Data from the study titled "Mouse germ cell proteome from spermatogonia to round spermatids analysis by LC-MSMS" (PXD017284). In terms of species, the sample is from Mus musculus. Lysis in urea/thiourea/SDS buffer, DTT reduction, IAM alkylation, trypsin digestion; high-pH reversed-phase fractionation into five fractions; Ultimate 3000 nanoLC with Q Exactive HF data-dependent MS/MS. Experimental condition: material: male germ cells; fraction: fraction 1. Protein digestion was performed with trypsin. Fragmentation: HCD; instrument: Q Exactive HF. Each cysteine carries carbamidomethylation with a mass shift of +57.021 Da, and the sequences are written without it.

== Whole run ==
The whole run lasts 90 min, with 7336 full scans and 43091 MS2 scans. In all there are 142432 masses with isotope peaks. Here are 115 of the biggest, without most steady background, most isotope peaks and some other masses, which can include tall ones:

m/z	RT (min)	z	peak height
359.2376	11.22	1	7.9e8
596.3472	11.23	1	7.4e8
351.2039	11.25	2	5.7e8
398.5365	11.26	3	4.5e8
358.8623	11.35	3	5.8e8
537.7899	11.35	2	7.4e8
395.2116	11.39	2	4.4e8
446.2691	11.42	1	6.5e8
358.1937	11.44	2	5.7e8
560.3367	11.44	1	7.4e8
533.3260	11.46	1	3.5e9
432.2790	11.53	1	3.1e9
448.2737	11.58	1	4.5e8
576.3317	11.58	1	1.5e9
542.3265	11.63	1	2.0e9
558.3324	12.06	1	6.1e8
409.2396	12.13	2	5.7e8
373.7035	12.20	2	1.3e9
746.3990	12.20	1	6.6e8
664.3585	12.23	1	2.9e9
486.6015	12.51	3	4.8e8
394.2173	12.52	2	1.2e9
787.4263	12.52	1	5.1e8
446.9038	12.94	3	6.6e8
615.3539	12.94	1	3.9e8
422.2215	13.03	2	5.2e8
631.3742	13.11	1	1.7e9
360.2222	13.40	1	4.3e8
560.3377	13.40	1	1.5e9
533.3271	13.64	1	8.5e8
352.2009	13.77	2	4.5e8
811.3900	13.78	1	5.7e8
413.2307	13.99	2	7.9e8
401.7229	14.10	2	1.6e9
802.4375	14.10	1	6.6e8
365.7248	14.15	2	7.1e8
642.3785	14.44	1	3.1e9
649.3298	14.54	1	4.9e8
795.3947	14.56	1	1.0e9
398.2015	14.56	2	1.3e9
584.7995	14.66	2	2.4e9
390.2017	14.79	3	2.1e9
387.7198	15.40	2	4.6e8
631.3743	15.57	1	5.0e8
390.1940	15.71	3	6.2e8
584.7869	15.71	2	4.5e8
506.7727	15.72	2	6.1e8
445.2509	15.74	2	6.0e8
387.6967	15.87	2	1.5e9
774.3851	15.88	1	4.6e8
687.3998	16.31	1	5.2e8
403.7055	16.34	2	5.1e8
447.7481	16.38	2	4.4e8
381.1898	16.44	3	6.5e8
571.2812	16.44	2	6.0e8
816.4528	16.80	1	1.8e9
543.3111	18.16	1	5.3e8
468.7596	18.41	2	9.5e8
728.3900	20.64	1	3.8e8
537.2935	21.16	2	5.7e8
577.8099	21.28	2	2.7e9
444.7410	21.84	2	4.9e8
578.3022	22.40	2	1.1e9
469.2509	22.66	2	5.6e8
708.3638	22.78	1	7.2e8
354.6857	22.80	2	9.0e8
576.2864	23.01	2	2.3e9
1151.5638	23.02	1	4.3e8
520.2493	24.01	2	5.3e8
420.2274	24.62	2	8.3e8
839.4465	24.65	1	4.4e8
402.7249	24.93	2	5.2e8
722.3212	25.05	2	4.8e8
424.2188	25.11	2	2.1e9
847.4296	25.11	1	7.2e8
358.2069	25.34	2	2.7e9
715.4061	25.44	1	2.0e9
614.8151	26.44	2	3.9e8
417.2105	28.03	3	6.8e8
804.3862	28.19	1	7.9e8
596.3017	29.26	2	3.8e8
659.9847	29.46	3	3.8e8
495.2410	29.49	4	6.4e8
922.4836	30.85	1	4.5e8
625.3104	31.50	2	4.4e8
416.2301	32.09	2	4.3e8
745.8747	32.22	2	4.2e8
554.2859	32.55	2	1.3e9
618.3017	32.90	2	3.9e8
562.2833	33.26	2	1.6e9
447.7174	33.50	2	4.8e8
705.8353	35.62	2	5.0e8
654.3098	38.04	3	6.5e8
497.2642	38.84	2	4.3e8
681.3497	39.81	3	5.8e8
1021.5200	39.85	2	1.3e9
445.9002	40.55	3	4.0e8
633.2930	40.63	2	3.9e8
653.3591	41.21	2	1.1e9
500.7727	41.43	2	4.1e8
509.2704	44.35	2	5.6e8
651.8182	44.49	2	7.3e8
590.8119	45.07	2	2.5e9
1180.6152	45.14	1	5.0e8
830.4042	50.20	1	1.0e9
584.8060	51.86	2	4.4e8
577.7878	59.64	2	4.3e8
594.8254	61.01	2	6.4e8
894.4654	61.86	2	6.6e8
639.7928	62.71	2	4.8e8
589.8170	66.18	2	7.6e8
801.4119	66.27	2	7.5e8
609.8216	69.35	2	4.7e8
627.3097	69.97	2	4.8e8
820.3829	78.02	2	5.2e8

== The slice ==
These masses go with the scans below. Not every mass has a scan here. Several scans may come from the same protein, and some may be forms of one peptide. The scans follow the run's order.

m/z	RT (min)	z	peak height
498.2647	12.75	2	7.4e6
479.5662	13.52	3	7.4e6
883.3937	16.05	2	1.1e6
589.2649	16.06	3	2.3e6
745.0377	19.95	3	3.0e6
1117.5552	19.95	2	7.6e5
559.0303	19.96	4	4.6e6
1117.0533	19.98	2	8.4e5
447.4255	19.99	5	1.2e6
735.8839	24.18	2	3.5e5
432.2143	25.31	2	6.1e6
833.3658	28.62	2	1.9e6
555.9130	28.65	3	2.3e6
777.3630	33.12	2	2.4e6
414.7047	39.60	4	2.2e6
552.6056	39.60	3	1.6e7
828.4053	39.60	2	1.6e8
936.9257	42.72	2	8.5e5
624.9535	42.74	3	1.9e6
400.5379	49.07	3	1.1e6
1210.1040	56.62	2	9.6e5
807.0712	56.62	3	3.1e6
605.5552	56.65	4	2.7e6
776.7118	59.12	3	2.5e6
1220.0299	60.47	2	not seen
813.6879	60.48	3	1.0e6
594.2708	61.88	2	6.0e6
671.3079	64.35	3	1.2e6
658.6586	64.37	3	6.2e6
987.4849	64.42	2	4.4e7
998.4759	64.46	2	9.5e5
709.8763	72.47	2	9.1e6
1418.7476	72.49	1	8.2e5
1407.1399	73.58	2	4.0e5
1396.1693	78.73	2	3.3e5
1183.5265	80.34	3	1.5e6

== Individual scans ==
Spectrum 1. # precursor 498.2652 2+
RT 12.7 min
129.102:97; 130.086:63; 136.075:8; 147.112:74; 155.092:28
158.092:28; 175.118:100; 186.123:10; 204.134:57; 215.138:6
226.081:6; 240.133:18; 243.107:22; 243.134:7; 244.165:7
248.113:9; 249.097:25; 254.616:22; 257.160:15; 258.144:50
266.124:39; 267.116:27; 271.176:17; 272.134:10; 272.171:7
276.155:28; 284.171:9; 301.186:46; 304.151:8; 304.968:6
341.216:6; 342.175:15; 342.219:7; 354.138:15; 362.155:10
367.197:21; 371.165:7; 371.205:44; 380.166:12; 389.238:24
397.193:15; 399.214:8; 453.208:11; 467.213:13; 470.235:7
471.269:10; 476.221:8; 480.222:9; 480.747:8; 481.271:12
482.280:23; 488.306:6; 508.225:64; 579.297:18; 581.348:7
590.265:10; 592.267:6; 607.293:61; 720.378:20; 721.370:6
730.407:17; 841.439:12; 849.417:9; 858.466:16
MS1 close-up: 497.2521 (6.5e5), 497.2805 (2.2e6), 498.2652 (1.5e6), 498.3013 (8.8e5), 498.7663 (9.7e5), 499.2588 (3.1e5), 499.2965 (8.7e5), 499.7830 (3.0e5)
Fragment ions: [(147.112, "y1"), (276.155, "y2"), (389.238, "y3"), (488.306, "y4"), (730.407, "y6"), (858.466, "y7"), (266.124, "b2"), (380.166, "b3"), (508.225, "b4"), (254.616, "b4 2+"), (607.293, "b5"), (304.151, "b5 2+"), (720.378, "b6"), (849.417, "b7"), (129.102, "y1-H2O"), (130.086, "y1-NH3"), (258.144, "y2-H2O"), (841.439, "y7-NH3"), (248.113, "b2-H2O"), (249.097, "b2-NH3"), (362.155, "b3-H2O"), (590.265, "b5-NH3"), (579.297, "a5"), (215.138, "int(LE-CO)"), (243.107, "int(QN)"), (243.134, "int(LE)"), (341.216, "int(QVL)"), (342.175, "int(NQV)"), (371.165, "int(QNQ)"), (470.235, "int(QNQV)")]
Possible peptides:
1. HQNQVLEK	99%

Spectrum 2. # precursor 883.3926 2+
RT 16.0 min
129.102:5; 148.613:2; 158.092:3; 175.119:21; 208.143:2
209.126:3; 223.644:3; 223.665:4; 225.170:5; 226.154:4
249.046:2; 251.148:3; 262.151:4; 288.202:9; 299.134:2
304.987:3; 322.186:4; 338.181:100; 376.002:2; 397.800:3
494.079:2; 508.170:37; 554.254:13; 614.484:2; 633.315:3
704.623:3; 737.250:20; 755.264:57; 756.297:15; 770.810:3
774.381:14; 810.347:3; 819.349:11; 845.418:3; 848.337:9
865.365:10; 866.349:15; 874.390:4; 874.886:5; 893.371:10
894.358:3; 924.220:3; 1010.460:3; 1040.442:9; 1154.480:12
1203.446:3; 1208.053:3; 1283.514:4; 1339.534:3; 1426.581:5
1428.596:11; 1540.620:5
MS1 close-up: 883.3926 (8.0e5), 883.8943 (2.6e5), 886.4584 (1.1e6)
Fragment ions: [(175.119, "y1"), (338.181, "y2"), (554.254, "y4"), (756.297, "y6"), (893.371, "y7"), (1040.442, "y8"), (1154.480, "y9"), (1339.534, "y11"), (1426.581, "y12"), (1540.620, "y13"), (770.810, "y13 2+"), (819.349, "y14 2+"), (226.154, "b2"), (1010.460, "b9"), (1428.596, "b13"), (158.092, "y1-NH3"), (810.347, "y14-H2O 2+"), (208.143, "b2-H2O"), (209.126, "b2-NH3"), (322.186, "b3-H2O"), (874.390, "precursor-H2O 2+"), (874.886, "precursor-NH3 2+"), (299.134, "int(PNS)")]
Possible peptides:
1. KPNSGQNFHSDTDYR	99%

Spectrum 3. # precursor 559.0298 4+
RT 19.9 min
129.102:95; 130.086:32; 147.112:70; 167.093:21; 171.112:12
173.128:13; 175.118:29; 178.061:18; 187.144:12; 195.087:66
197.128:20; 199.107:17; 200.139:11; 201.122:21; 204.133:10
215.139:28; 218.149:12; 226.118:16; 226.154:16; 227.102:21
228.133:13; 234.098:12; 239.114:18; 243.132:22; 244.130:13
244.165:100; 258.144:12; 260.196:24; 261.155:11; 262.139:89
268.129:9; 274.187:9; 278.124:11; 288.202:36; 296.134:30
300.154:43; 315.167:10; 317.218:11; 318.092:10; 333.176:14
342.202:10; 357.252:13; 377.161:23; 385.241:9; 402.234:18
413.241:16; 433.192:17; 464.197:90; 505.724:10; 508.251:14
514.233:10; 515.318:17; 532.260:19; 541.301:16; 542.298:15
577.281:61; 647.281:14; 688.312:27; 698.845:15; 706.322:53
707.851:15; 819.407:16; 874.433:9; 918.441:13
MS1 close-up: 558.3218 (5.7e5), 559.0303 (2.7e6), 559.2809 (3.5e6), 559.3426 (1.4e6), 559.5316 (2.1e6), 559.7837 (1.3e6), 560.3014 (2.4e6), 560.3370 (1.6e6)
Fragment ions: [(147.112, "y1"), (262.139, "y2"), (377.161, "y3"), (464.197, "y4"), (577.281, "y5"), (706.322, "y6"), (819.407, "y7"), (195.087, "b2"), (296.134, "b3"), (433.192, "b4"), (532.260, "b5"), (647.281, "b6"), (707.851, "b13 2+"), (129.102, "y1-H2O"), (130.086, "y1-NH3"), (244.130, "y2-H2O"), (688.312, "y6-H2O"), (278.124, "b3-H2O"), (698.845, "b13-H2O 2+"), (167.093, "a2"), (173.128, "int(IS-CO)"), (187.144, "int(TL-CO)"), (197.128, "int(TL-H2O)"), (199.107, "int(PE-CO)"), (201.122, "int(IS)"), (215.139, "int(TL)"), (226.154, "int(KP)"), (227.102, "int(PE)"), (239.114, "int(HT)"), (243.132, "int(LE)"), (318.092, "int(SDD)")]
Possible peptides:
1. GHTHVDKKPEPSTLEISDDK	99%

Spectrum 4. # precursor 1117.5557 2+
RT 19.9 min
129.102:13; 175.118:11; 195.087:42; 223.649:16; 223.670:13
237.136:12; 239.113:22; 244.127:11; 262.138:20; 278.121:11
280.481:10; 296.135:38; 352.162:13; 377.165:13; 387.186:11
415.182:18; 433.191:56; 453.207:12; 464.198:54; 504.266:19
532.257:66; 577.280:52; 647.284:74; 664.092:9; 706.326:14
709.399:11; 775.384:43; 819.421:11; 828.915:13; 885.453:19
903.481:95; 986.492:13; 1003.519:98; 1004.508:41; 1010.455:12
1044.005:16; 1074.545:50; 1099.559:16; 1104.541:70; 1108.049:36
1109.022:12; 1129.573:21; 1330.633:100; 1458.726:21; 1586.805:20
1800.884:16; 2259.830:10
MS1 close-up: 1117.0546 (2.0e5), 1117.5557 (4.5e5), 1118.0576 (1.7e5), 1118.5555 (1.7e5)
Fragment ions: [(262.138, "y2"), (377.165, "y3"), (464.198, "y4"), (577.280, "y5"), (706.326, "y6"), (819.421, "y7"), (1104.541, "y10"), (1330.633, "y12"), (1458.726, "y13"), (1586.805, "y14"), (195.087, "b2"), (296.135, "b3"), (433.191, "b4"), (532.257, "b5"), (647.284, "b6"), (775.384, "b7"), (903.481, "b8"), (1129.573, "b10"), (828.915, "b15 2+"), (885.453, "b16 2+"), (986.492, "b18 2+"), (1044.005, "b19 2+"), (129.102, "y1-H2O"), (244.127, "y2-H2O"), (278.121, "b3-H2O"), (415.182, "b4-H2O"), (504.266, "a5"), (1108.049, "precursor-H2O 2+"), (237.136, "int(HV)"), (239.113, "int(HT)"), (352.162, "int(HVD)"), (453.207, "int(THVD)")]
Possible peptides:
1. GHTHVDKKPEPSTLEISDDK picked at isotope +1	99%

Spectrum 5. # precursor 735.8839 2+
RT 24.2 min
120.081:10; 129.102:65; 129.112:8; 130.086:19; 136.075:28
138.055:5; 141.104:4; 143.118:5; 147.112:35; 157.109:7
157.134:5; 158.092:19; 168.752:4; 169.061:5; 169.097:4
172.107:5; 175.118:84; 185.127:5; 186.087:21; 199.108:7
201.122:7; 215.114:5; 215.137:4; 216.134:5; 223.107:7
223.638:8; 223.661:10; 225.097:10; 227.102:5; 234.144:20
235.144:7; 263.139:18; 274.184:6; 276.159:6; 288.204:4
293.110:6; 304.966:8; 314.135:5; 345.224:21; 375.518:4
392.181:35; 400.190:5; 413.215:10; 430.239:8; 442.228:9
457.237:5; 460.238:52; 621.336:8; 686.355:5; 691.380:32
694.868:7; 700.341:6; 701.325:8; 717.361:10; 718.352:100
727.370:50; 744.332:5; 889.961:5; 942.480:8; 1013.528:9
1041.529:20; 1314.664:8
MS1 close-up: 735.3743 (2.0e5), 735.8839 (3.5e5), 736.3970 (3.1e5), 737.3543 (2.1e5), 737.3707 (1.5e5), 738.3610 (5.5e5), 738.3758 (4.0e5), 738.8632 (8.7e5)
Fragment ions: [(175.118, "y1"), (430.239, "y4"), (1314.664, "y13"), (400.190, "b3"), (744.332, "b7"), (1041.529, "b10"), (157.109, "y1-H2O"), (158.092, "y1-NH3"), (413.215, "y4-NH3"), (129.112, "a1"), (1013.528, "a10"), (727.370, "precursor-NH3 2+")]
Possible peptides:
1. RNEESGAVVVPGTR	90%

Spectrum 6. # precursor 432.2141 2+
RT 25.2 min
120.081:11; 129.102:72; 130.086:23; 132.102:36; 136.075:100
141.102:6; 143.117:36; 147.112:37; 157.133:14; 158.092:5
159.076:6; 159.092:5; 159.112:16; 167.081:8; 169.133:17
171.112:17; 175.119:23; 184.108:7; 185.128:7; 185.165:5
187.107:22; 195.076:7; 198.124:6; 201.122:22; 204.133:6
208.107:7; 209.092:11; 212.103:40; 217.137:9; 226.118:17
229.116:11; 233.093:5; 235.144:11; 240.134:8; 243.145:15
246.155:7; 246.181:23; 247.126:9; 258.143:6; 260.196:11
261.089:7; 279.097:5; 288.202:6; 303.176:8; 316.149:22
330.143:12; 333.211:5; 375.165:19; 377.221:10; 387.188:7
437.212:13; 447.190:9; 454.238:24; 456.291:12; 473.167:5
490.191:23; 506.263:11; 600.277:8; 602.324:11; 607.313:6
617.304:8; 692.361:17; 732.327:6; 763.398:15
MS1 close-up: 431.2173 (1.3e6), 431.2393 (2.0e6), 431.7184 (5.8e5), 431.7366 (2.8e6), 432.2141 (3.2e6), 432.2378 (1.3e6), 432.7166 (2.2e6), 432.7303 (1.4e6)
Fragment ions: [(132.102, "y1"), (247.126, "y2"), (243.145, "b2"), (454.238, "b4"), (617.304, "b5"), (732.327, "b6"), (229.116, "y2-H2O"), (226.118, "b2-NH3"), (437.212, "b4-NH3"), (600.277, "b5-NH3"), (375.165, "int(PNY)"), (490.191, "int(PNYD)"), (136.075, "imm. Y")]
Possible peptides:
1. KNPNYDL	95%

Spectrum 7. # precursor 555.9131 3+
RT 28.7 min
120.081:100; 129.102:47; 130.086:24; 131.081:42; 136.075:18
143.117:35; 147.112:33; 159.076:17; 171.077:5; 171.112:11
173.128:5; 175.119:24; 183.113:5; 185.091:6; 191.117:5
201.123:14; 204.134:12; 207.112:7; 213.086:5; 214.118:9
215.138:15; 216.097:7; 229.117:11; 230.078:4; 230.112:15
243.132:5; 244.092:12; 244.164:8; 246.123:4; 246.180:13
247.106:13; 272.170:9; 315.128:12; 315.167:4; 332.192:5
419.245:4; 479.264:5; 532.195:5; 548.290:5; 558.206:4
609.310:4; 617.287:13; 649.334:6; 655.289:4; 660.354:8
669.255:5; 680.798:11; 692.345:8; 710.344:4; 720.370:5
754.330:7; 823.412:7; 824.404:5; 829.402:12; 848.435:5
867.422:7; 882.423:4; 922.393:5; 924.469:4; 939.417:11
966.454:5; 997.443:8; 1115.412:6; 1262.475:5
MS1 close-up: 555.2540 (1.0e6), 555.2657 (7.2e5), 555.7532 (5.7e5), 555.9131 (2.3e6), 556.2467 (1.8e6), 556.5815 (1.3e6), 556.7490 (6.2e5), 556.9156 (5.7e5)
Fragment ions: [(147.112, "y1"), (246.180, "y2"), (692.345, "y6"), (829.402, "y7"), (966.454, "y8"), (680.798, "y11 2+"), (754.330, "y12 2+"), (159.076, "b2"), (129.102, "y1-H2O"), (130.086, "y1-NH3"), (131.081, "a2"), (532.195, "int(SCFH)"), (120.081, "imm. F")]
Possible peptides:
1. SAFSCFHHSTEEVK	99%

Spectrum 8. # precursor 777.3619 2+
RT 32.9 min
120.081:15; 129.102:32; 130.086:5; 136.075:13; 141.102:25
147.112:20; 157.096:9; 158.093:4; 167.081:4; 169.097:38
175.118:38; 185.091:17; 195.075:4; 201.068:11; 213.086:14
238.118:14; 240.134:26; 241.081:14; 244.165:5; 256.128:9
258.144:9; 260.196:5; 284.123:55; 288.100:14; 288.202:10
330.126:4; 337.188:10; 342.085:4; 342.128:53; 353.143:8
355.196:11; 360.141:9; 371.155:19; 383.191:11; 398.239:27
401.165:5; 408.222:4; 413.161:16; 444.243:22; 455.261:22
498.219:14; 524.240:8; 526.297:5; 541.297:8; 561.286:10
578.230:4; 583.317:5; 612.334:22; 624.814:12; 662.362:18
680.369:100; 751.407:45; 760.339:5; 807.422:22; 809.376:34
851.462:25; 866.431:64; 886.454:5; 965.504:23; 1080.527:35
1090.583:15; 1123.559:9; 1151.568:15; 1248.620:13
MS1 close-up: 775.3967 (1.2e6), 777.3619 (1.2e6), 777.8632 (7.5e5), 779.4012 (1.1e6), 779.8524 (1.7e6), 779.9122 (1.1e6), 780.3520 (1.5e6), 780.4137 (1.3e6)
Fragment ions: [(147.112, "y1"), (244.165, "y2"), (398.239, "y4"), (455.261, "y5"), (526.297, "y6"), (583.317, "y7"), (680.369, "y8"), (751.407, "y9"), (866.431, "y10"), (965.504, "y11"), (1080.527, "y12"), (1151.568, "y13"), (1248.620, "y14"), (624.814, "y14 2+"), (129.102, "y1-H2O"), (130.086, "y1-NH3"), (201.068, "b2-H2O"), (288.100, "b3-H2O"), (238.118, "int(SPA-H2O)"), (256.128, "int(SPA)"), (284.123, "int(PAD)"), (330.126, "int(DVD)"), (371.155, "int(SPAD)"), (383.191, "int(PADV)"), (401.165, "int(ADVD)"), (498.219, "int(PADVD)")]
Possible peptides:
1. MSSPADVDAPGAGPGPK	99%

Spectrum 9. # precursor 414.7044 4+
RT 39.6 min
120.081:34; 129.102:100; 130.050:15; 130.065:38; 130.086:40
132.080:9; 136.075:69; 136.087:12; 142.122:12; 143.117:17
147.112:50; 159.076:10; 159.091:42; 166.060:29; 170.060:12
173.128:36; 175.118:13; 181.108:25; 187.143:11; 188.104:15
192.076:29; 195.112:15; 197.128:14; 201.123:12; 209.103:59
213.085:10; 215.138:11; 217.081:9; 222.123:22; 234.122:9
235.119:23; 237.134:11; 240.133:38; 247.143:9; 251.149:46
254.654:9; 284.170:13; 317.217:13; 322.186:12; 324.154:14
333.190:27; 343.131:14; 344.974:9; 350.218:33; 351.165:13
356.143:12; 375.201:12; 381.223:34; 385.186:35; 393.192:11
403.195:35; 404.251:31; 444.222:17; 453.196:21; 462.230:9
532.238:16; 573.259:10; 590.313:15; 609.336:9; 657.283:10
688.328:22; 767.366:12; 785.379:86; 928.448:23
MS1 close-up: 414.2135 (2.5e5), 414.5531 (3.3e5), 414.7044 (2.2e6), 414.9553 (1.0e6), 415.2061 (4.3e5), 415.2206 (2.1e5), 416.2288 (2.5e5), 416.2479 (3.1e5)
Fragment ions: [(147.112, "y1"), (333.190, "y2"), (462.230, "y3"), (688.328, "y5"), (785.379, "y6"), (393.192, "y6 2+"), (129.102, "y1-H2O"), (130.086, "y1-NH3"), (444.222, "y3-H2O"), (573.259, "y4-H2O"), (767.366, "y6-H2O"), (240.133, "b2-H2O"), (403.195, "b3-H2O"), (532.238, "b4-H2O"), (322.186, "int(LAH)"), (324.154, "int(PPE)"), (356.143, "int(PEE)"), (453.196, "int(PPEE)"), (136.075, "imm. Y"), (159.091, "imm. W")]
Possible peptides:
1. EKYELAHPPEEWK	90%

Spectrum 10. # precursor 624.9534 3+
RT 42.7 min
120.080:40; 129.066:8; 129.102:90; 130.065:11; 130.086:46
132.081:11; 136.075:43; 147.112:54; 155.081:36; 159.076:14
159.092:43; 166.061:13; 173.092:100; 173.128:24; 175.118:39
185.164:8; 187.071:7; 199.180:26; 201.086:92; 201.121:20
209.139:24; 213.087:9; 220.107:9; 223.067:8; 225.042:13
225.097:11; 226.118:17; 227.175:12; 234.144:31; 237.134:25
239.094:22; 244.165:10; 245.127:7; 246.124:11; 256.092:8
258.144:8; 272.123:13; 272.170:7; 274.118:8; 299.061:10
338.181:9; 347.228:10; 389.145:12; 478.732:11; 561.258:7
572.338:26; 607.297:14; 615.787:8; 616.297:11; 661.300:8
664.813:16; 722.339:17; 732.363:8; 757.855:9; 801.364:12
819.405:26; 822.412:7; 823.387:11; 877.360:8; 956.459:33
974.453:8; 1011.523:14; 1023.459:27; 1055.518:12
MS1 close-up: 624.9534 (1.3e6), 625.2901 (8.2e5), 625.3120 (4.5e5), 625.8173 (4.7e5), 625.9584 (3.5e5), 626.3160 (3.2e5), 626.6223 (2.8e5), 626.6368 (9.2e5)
Fragment ions: [(147.112, "y1"), (234.144, "y2"), (347.228, "y3"), (572.338, "y5"), (732.363, "y6"), (819.405, "y7"), (956.459, "y8"), (478.732, "y8 2+"), (1055.518, "y9"), (607.297, "y11 2+"), (664.813, "y12 2+"), (757.855, "y13 2+"), (801.364, "y14 2+"), (201.086, "b2"), (272.123, "b3"), (129.102, "y1-H2O"), (130.086, "y1-NH3"), (173.092, "a2"), (159.076, "int(AS)"), (173.128, "int(LS-CO)"), (201.121, "int(LS)"), (209.139, "int(VH-CO)"), (225.097, "int(HS)"), (226.118, "int(PQ)"), (237.134, "int(VH)"), (246.124, "int(SW-CO)"), (258.144, "int(SAV)"), (274.118, "int(SW)"), (389.145, "int(SWD)"), (159.092, "imm. W")]
Possible peptides:
1. AEASWDSAVHSCPQLSK	99%

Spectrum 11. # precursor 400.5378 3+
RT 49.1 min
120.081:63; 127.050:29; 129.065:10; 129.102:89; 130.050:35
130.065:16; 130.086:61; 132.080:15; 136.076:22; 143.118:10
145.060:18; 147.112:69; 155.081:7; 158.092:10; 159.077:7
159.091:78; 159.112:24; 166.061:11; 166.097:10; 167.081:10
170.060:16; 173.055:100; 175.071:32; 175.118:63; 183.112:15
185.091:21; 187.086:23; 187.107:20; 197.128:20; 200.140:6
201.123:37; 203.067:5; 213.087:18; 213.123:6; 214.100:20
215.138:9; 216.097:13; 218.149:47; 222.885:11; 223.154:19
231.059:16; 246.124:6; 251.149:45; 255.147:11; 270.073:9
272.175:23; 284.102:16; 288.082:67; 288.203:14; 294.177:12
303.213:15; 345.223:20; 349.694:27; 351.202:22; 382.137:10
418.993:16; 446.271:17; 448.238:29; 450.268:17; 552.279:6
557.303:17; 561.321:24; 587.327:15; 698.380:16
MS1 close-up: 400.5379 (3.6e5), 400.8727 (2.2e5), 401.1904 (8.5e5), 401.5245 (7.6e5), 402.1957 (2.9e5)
Fragment ions: [(147.112, "y1"), (218.149, "y2"), (448.238, "y4"), (561.321, "y5"), (698.380, "y6"), (349.694, "y6 2+"), (203.067, "b2"), (129.102, "y1-H2O"), (130.086, "y1-NH3"), (200.140, "y2-H2O"), (201.123, "y2-NH3"), (175.071, "a2"), (159.091, "imm. W")]
Possible peptides:
1. DSWIHITEAK	99%

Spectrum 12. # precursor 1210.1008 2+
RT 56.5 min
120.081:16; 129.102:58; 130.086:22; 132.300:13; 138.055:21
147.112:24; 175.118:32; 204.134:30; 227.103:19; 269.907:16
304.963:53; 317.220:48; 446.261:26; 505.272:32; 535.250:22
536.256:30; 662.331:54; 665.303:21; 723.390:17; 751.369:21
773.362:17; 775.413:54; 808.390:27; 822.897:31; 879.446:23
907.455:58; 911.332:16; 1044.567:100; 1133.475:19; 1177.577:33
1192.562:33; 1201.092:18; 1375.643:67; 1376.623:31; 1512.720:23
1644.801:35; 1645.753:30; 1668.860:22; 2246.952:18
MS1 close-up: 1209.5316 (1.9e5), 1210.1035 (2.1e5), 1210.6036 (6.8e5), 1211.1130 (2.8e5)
Fragment ions: [(147.112, "y1"), (204.134, "y2"), (317.220, "y3"), (446.261, "y4"), (662.331, "y6"), (775.413, "y7"), (1668.860, "y16"), (751.369, "b7"), (808.390, "b8"), (907.455, "b9"), (1375.643, "b13"), (773.362, "b15 2+"), (1644.801, "b16"), (822.897, "b16 2+"), (879.446, "b17 2+"), (129.102, "y1-H2O"), (130.086, "y1-NH3"), (1201.092, "precursor-H2O 2+")]
Possible peptides:
1. LSNADIHGVHSEN(+0.98)GLVLSEELGK	90%

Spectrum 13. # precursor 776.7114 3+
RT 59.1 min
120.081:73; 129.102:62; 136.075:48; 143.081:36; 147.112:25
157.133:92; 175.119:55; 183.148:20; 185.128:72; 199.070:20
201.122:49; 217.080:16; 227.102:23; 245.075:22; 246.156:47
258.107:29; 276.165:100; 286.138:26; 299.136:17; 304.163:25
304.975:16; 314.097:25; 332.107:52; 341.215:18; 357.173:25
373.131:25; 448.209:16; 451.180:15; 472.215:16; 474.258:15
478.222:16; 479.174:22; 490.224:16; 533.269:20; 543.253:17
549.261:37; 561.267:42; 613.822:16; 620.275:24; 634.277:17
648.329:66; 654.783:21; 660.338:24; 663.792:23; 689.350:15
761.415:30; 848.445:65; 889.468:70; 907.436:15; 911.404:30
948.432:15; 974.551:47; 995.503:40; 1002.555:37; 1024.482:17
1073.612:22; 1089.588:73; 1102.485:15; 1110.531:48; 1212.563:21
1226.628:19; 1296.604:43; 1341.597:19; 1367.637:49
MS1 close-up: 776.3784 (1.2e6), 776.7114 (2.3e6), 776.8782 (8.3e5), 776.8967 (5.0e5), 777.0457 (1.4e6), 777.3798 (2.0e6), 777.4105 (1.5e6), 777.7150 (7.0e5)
Fragment ions: [(175.119, "y1"), (474.258, "y4"), (689.350, "y6"), (889.468, "y8"), (1002.555, "y9"), (1089.588, "y10"), (1226.628, "y11"), (613.822, "y11 2+"), (907.436, "y16 2+"), (143.081, "b2"), (1102.485, "b10"), (620.275, "b11 2+"), (663.792, "b12 2+"), (654.783, "b12-H2O 2+")]
Possible peptides:
1. AAEDKEEESLHSIISNTEAVR	90%

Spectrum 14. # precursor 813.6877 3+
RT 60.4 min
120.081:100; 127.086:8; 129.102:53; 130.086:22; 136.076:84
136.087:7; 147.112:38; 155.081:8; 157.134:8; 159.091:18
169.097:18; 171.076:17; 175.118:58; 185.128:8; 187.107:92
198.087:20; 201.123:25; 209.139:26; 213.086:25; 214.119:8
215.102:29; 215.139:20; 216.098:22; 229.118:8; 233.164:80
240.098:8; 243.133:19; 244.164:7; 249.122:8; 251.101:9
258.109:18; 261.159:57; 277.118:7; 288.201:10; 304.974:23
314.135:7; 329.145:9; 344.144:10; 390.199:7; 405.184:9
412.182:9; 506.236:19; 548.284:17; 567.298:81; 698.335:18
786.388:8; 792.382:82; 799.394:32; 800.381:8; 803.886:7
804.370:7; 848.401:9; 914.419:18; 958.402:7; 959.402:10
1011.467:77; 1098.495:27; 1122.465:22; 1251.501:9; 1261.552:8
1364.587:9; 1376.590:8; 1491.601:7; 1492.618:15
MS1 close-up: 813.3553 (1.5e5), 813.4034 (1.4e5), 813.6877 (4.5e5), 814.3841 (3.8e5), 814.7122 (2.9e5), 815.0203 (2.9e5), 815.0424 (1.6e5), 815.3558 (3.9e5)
Fragment ions: [(175.118, "y1"), (567.298, "y5"), (698.335, "y6"), (799.394, "y7"), (914.419, "y8"), (1011.467, "y9"), (506.236, "y9 2+"), (1098.495, "y10"), (1261.552, "y11"), (1376.590, "y12"), (1491.601, "y13"), (215.102, "b2"), (329.145, "b3"), (412.182, "b4-H2O"), (187.107, "a2"), (169.097, "int(PA)"), (198.087, "int(NT-H2O)"), (201.123, "int(ID-CO)"), (213.086, "int(PD)"), (214.119, "int(VN)"), (216.098, "int(NT)"), (229.118, "int(ID)"), (240.098, "int(EQ-H2O)"), (249.122, "int(TF)"), (251.101, "int(YS)"), (258.109, "int(EQ)"), (277.118, "int(FE)"), (314.135, "int(PDT)"), (344.144, "int(IDD)"), (120.081, "imm. F"), (136.076, "imm. Y")]
Possible peptides:
1. DVNTFEQIDDYSPDTMPAHSR picked at isotope +1	99%

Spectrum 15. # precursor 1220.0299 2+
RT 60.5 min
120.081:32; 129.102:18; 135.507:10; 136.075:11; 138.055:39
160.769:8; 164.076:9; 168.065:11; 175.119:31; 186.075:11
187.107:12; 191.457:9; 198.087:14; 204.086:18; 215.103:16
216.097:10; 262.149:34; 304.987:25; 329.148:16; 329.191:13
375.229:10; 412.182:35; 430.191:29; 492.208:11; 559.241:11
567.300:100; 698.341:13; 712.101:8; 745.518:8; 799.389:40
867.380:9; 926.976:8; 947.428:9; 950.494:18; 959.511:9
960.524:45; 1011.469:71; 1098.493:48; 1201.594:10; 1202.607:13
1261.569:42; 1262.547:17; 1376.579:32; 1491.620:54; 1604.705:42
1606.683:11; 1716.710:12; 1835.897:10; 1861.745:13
Fragment ions: [(175.119, "y1"), (262.149, "y2"), (567.300, "y5"), (698.341, "y6"), (799.389, "y7"), (1011.469, "y9"), (1098.493, "y10"), (1261.569, "y11"), (1376.579, "y12"), (1491.620, "y13"), (1604.705, "y14"), (215.103, "b2"), (329.148, "b3"), (430.191, "b4"), (412.182, "b4-H2O"), (187.107, "a2"), (198.087, "int(NT-H2O)"), (216.097, "int(NT)"), (492.208, "int(NTFE)"), (120.081, "imm. F"), (136.075, "imm. Y")]
Possible peptides:
1. DVNTFEQIDDYSPDTMPAHSR picked at isotope +1	98%

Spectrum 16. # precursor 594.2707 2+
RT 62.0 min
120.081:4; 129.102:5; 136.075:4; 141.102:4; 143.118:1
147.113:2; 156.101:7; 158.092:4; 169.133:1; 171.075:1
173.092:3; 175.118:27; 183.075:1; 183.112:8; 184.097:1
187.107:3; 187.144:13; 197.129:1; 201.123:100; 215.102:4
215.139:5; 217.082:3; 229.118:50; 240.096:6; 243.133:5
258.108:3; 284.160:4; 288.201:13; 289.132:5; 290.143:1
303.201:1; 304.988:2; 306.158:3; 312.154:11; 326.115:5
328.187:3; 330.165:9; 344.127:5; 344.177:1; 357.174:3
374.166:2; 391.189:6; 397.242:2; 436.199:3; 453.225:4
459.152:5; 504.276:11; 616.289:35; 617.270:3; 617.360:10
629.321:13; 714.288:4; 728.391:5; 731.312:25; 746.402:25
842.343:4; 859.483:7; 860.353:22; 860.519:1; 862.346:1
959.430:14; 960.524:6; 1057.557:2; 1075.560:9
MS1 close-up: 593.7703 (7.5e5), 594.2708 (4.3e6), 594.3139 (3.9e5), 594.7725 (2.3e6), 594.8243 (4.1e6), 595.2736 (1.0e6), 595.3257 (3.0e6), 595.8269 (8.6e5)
Fragment ions: nothing assigned
Possible peptides: unknown
Several fragments fit a peptide of similar m/z: IDTIEIITDR, 2+, precursor 594.82. Ions: y1 175.118, b2 229.118, y2 290.143, b3 330.165, y4 504.276, y5 617.360, y6 746.402, y7 859.483, y9 1075.560

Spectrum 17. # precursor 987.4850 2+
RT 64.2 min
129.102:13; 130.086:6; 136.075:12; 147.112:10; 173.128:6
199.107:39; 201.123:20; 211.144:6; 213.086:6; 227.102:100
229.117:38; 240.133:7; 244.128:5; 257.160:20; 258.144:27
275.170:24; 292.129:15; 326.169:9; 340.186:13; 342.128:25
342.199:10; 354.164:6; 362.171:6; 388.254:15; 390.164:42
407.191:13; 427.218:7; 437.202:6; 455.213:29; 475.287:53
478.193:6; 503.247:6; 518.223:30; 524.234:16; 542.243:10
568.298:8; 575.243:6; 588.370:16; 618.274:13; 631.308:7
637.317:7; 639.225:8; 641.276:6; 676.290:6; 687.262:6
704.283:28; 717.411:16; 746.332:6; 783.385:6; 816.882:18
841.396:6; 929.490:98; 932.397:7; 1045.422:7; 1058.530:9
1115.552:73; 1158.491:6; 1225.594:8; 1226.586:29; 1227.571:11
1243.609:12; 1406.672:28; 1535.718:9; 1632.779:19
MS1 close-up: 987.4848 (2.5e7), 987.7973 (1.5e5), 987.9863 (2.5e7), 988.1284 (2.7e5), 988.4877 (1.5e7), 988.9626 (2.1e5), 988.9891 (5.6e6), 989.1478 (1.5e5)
Fragment ions: [(147.112, "y1"), (275.170, "y2"), (388.254, "y3"), (475.287, "y4"), (588.370, "y5"), (717.411, "y6"), (929.490, "y8"), (1058.530, "y9"), (1115.552, "y10"), (1243.609, "y11"), (1406.672, "y12"), (1535.718, "y13"), (1632.779, "y14"), (816.882, "y14 2+"), (229.117, "b2"), (342.199, "b3"), (568.298, "b5"), (129.102, "y1-H2O"), (130.086, "y1-NH3"), (257.160, "y2-H2O"), (258.144, "y2-NH3"), (1225.594, "y11-H2O"), (1226.586, "y11-NH3"), (201.123, "a2"), (199.107, "int(PE-CO)"), (211.144, "int(LP)"), (213.086, "int(PD)"), (227.102, "int(PE)"), (292.129, "int(YQ)"), (326.169, "int(DLP)"), (340.186, "int(LPE)"), (342.128, "int(EPD)"), (390.164, "int(PEY)"), (455.213, "int(DLPE)"), (478.193, "int(EYQG)"), (503.247, "int(LPEY)"), (518.223, "int(PEYQ)"), (542.243, "int(PDEIS)"), (575.243, "int(PEYQG)"), (704.283, "int(PEYQGE)"), (136.075, "imm. Y")]
Possible peptides:
1. IDLPEYQGEPDEISIQK	99%

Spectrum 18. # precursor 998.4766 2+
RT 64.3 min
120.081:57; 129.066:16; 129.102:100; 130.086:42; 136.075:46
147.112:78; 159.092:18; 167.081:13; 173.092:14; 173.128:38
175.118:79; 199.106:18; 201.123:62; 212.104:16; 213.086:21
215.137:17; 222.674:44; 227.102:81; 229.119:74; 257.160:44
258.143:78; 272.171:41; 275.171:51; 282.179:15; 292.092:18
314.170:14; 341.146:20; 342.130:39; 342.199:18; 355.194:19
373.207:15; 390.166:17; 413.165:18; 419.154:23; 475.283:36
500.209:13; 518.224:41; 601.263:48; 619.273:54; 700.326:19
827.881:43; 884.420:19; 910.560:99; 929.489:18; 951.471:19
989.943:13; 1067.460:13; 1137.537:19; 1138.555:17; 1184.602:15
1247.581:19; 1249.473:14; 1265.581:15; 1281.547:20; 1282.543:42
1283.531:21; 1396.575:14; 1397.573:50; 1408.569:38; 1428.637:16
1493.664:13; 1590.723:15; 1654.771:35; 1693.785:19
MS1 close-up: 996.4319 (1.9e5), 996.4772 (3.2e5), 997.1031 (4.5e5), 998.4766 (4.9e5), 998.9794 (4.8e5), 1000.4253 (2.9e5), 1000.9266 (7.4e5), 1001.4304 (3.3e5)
Relative to scan 17, the neutral mass is about 21.98 Da heavier. The peaks in common include that scan's b2, b3, y1, y2, y4 and y8. Moved by the same mass, divided by the ion's charge: scan 17's y10 to 1137.537, y11 to 1265.581, y12 to 1428.637, y14 to 1654.771, y14 2+ to 827.881.
Fragment ions: [(147.112, "y1"), (275.171, "y2"), (475.283, "y4"), (929.489, "y8"), (1137.537, "y10"), (1265.581, "y11"), (1428.637, "y12"), (1654.771, "y14"), (827.881, "y14 2+"), (884.420, "y15 2+"), (229.119, "b2"), (342.199, "b3"), (1067.460, "b9"), (1408.569, "b12"), (129.102, "y1-H2O"), (130.086, "y1-NH3"), (257.160, "y2-H2O"), (258.143, "y2-NH3"), (1247.581, "y11-H2O"), (1590.723, "b14-H2O"), (201.123, "a2"), (989.943, "precursor-NH3 2+"), (342.130, "int(PDE)"), (390.166, "int(PEY)"), (518.224, "int(PEYQ)"), (136.075, "imm. Y")]
Possible peptides:
1. IDLPEYQGEPDEISIQK plus a sodium ion in place of a proton (+21.982 Da), site not determined	90%

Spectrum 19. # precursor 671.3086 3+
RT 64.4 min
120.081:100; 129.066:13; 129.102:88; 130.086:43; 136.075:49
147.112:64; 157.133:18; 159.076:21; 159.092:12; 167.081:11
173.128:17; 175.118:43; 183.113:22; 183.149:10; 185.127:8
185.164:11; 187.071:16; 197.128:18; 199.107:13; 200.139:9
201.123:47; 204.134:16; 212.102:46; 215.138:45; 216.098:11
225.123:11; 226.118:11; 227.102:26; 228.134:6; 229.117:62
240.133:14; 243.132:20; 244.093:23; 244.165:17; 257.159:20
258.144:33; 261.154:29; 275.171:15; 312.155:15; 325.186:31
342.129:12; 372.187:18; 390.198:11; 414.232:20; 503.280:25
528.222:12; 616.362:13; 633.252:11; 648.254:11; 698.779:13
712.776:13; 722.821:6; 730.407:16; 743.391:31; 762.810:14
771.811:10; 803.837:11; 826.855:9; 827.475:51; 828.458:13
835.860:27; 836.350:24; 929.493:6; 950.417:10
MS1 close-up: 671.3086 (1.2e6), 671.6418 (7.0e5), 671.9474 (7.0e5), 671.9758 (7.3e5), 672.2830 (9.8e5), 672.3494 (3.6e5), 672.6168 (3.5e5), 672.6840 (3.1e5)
Fragment ions: [(147.112, "y1"), (275.171, "y2"), (929.493, "y8"), (722.821, "y12 2+"), (835.860, "y14 2+"), (229.117, "b2"), (129.102, "y1-H2O"), (130.086, "y1-NH3"), (257.159, "y2-H2O"), (258.144, "y2-NH3"), (826.855, "y14-H2O 2+"), (201.123, "a2"), (342.129, "int(PDE)"), (136.075, "imm. Y")]
Possible peptides:
1. IDLPEYQGEPDEISIQK plus a calcium ion in place of two protons (+37.947 Da), site not determined	40%

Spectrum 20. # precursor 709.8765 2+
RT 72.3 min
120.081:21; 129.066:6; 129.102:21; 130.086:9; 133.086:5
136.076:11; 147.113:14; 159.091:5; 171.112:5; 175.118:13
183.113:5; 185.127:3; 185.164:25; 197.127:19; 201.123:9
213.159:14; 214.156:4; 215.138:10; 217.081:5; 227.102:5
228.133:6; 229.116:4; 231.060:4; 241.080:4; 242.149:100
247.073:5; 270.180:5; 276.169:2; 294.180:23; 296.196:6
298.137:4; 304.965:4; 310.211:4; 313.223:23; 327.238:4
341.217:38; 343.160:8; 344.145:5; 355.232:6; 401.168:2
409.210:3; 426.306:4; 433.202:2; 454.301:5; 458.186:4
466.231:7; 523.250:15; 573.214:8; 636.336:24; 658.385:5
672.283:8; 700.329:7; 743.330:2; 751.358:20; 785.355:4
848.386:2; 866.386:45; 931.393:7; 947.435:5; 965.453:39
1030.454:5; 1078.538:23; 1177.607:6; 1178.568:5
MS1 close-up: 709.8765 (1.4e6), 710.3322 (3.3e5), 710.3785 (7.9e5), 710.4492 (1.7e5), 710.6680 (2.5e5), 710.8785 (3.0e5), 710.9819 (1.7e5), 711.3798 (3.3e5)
Fragment ions: [(147.113, "y1"), (294.180, "y2"), (409.210, "y3"), (466.231, "y4"), (523.250, "y5"), (636.336, "y6"), (751.358, "y7"), (866.386, "y8"), (965.453, "y9"), (1078.538, "y10"), (1177.607, "y11"), (129.066, "b2"), (242.149, "b3"), (341.217, "b4"), (454.301, "b5"), (129.102, "y1-H2O"), (130.086, "y1-NH3"), (276.169, "y2-H2O"), (947.435, "y9-H2O"), (214.156, "a3"), (313.223, "a4"), (426.306, "a5"), (171.112, "int(LG)"), (185.127, "int(AL)"), (185.164, "int(LV-CO)"), (201.123, "int(DL-CO)"), (213.159, "int(LV)"), (228.133, "int(LGG)"), (229.116, "int(DL)"), (231.060, "int(N(+0.98)D)"), (343.160, "int(DLGG)"), (344.145, "int(N(+0.98)DL)"), (401.168, "int(N(+0.98)DLG)"), (120.081, "imm. F")]
Possible peptides:
1. GALVIVN(+0.98)DLGGDFK	99%

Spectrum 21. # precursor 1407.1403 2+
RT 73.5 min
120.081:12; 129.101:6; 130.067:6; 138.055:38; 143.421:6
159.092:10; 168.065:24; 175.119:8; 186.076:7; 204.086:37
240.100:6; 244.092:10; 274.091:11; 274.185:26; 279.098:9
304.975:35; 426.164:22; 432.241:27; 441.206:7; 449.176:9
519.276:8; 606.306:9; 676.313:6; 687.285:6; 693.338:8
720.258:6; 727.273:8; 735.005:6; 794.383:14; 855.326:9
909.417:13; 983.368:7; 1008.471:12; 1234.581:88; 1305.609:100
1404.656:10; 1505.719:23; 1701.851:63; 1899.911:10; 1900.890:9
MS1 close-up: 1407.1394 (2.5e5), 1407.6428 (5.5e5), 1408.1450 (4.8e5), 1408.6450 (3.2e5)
Fragment ions: [(432.241, "y4"), (519.276, "y5"), (606.306, "y6"), (693.338, "y7"), (794.383, "y8"), (909.417, "y9"), (1008.471, "y10"), (1234.581, "y12"), (1305.609, "y13"), (1404.656, "y14"), (1505.719, "y15"), (1701.851, "y17"), (279.098, "b2"), (426.164, "b3"), (727.273, "b5"), (855.326, "b6"), (983.368, "b7"), (129.101, "y1-H2O"), (676.313, "y7-NH3"), (244.092, "int(DQ)"), (120.081, "imm. F"), (159.092, "imm. W")]
Possible peptides:
1. YDFWDQQEPVTVAPEVDTSSSPTSK	99%

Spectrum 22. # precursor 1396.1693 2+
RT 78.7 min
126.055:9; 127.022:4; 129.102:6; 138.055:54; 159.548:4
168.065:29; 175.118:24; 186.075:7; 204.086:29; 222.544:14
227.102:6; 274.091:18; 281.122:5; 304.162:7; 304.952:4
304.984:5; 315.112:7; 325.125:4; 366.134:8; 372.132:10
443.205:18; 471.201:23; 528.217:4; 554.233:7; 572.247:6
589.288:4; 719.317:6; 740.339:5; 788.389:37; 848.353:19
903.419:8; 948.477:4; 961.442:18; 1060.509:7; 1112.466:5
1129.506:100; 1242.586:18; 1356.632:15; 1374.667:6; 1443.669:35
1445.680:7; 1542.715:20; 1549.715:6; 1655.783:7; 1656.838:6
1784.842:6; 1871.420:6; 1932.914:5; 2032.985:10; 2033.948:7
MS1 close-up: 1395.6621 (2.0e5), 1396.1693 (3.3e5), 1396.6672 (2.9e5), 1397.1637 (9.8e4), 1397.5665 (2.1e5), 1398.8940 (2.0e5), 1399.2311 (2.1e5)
Fragment ions: [(175.118, "y1"), (304.162, "y2"), (589.288, "y5"), (788.389, "y7"), (903.419, "y8"), (1129.506, "y10"), (1242.586, "y11"), (1356.632, "y12"), (1443.669, "y13"), (1542.715, "y14"), (1655.783, "y15"), (1784.842, "y16"), (2032.985, "y18"), (1112.466, "y10-NH3"), (740.339, "b8-H2O"), (227.102, "int(PE)"), (315.112, "int(PGC)"), (372.132, "int(PGCG)"), (471.201, "int(PGCGV)"), (572.247, "int(PGCGVT)")]
Possible peptides:
1. SSIPGCGVTFEIVSNIPEDAQGVEER picked at isotope +1	90%

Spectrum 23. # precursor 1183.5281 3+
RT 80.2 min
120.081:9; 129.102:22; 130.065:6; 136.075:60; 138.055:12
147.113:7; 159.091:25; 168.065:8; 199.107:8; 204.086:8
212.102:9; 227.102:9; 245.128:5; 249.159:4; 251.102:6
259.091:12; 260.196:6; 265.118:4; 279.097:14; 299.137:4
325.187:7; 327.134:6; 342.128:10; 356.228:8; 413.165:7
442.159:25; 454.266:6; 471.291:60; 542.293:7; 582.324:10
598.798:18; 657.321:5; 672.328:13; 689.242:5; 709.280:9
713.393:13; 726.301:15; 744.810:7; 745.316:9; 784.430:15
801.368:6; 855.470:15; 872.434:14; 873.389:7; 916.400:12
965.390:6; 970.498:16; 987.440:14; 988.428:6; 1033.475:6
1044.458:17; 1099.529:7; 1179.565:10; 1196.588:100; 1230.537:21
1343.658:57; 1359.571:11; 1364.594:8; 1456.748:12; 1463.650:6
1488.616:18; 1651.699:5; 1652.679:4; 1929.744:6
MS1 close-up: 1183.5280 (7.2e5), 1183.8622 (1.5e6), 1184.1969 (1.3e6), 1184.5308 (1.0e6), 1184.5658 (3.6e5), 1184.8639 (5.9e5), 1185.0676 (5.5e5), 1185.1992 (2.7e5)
Fragment ions: [(147.113, "y1"), (260.196, "y2"), (471.291, "y4"), (713.393, "y6"), (784.430, "y7"), (855.470, "y8"), (970.498, "y9"), (1099.529, "y10"), (1196.588, "y11"), (598.798, "y11 2+"), (1343.658, "y12"), (672.328, "y12 2+"), (1456.748, "y13"), (356.228, "b3"), (542.293, "b5"), (657.321, "b6"), (801.368, "b8"), (916.400, "b9"), (987.440, "b10"), (1044.458, "b11"), (1230.537, "b12"), (1359.571, "b13"), (1488.616, "b14"), (744.810, "b14 2+"), (1651.699, "b15"), (965.390, "b17 2+"), (129.102, "y1-H2O"), (454.266, "y4-NH3"), (582.324, "y5-NH3"), (1179.565, "y11-NH3"), (1652.679, "y29-NH3 2+"), (199.107, "int(PE-CO)"), (212.102, "int(PN)"), (227.102, "int(PE)"), (245.128, "int(FP)"), (251.102, "int(YD-CO)"), (259.091, "int(EE)"), (279.097, "int(YD)"), (299.137, "int(YY-CO)"), (325.187, "int(PNL)"), (327.134, "int(YY)"), (342.128, "int(PED)"), (413.165, "int(PEDA)"), (442.159, "int(YYD)"), (120.081, "imm. F"), (136.075, "imm. Y"), (159.091, "imm. W"), (745.316, "b14 2+ isotope")]
Possible peptides:
1. KVQADDGSDAGWEEYYDYIFPEDAANQPNLK	99%

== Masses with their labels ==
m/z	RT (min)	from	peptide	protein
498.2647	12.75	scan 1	HQNQVLEK	a variant or close relative of Cgn
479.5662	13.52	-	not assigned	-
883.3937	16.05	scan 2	KPNSGQNFHSDTDYR	Otud4
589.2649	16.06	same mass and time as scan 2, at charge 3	KPNSGQNFHSDTDYR	Otud4
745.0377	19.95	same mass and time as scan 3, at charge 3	GHTHVDKKPEPSTLEISDDK	Otud4
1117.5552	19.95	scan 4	GHTHVDKKPEPSTLEISDDK picked at isotope +1	Otud4
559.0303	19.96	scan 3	GHTHVDKKPEPSTLEISDDK	Otud4
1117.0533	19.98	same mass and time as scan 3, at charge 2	GHTHVDKKPEPSTLEISDDK	Otud4
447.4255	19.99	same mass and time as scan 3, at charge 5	GHTHVDKKPEPSTLEISDDK	Otud4
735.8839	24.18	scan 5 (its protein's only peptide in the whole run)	RNEESGAVVVPGTR	Exo1 (rests on one peptide)
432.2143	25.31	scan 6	KNPNYDL	Psmd2
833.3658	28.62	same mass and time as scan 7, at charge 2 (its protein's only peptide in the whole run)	SAFSCFHHSTEEVK	Expressed sequence AU015836 (B1ASY6) (rests on one peptide)
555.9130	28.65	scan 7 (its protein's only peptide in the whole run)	SAFSCFHHSTEEVK	Expressed sequence AU015836 (B1ASY6) (rests on one peptide)
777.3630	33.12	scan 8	MSSPADVDAPGAGPGPK	Vav2
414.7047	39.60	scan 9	EKYELAHPPEEWK	Ptk2
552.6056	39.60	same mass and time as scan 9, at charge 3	EKYELAHPPEEWK	Ptk2
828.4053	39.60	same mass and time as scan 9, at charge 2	EKYELAHPPEEWK	Ptk2
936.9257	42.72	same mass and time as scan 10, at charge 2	AEASWDSAVHSCPQLSK	Kif13b
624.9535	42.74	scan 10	AEASWDSAVHSCPQLSK	Kif13b
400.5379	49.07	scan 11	DSWIHITEAK	Vav2
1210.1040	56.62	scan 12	LSNADIHGVHSEN(+0.98)GLVLSEELGK	Otud4
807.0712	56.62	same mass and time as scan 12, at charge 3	LSNADIHGVHSEN(+0.98)GLVLSEELGK	Otud4
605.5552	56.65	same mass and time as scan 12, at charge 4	LSNADIHGVHSEN(+0.98)GLVLSEELGK	Otud4
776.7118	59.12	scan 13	AAEDKEEESLHSIISNTEAVR	Trap1
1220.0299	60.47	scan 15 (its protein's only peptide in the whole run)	DVNTFEQIDDYSPDTMPAHSR picked at isotope +1	Exo1 (rests on one peptide)
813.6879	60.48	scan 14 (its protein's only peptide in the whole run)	DVNTFEQIDDYSPDTMPAHSR picked at isotope +1	Exo1 (rests on one peptide)
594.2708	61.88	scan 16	not assigned	-
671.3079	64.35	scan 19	IDLPEYQGEPDEISIQK with a calcium ion in place of two protons (+37.947 Da); the site is not settled (only a guess)	Itpa, if the peptide is right
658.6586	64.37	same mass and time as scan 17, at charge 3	IDLPEYQGEPDEISIQK	Itpa
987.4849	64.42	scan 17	IDLPEYQGEPDEISIQK	Itpa
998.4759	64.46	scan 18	IDLPEYQGEPDEISIQK plus a sodium ion in place of a proton (+21.982 Da), site not determined	Itpa
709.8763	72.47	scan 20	GALVIVN(+0.98)DLGGDFK	Hsd17b4
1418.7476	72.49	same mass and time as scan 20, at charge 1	GALVIVN(+0.98)DLGGDFK	Hsd17b4
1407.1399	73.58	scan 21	YDFWDQQEPVTVAPEVDTSSSPTSK	Kif13b
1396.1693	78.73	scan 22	SSIPGCGVTFEIVSNIPEDAQGVEER picked at isotope +1	Kif13b
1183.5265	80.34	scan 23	KVQADDGSDAGWEEYYDYIFPEDAANQPNLK	Crnkl1

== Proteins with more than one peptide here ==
- Scans 2, 3, 4 and 12: 3 peptides of OTU domain-containing protein 4 (Otud4, B2RRE7). These scans cover residues 299-321, 346-360 and 519-538 of its 1107 residues.
- Scans 5, 14 and 15: 2 peptides of Exonuclease 1 (Exo1, Q9QZ11). These scans cover residues 331-351 and 488-501 of its 837 residues.
- Scans 8 and 11: 2 peptides of Guanine nucleotide exchange factor VAV2 (Vav2, Q60992). These scans cover residues 564-580 and 716-725 of its 868 residues.
- Scans 10, 21 and 22: 3 peptides of Kinesin family member 13B (Kif13b, A0A286YCV9). These scans cover residues 892-916, 1222-1238 and 1292-1317 of its 1847 residues.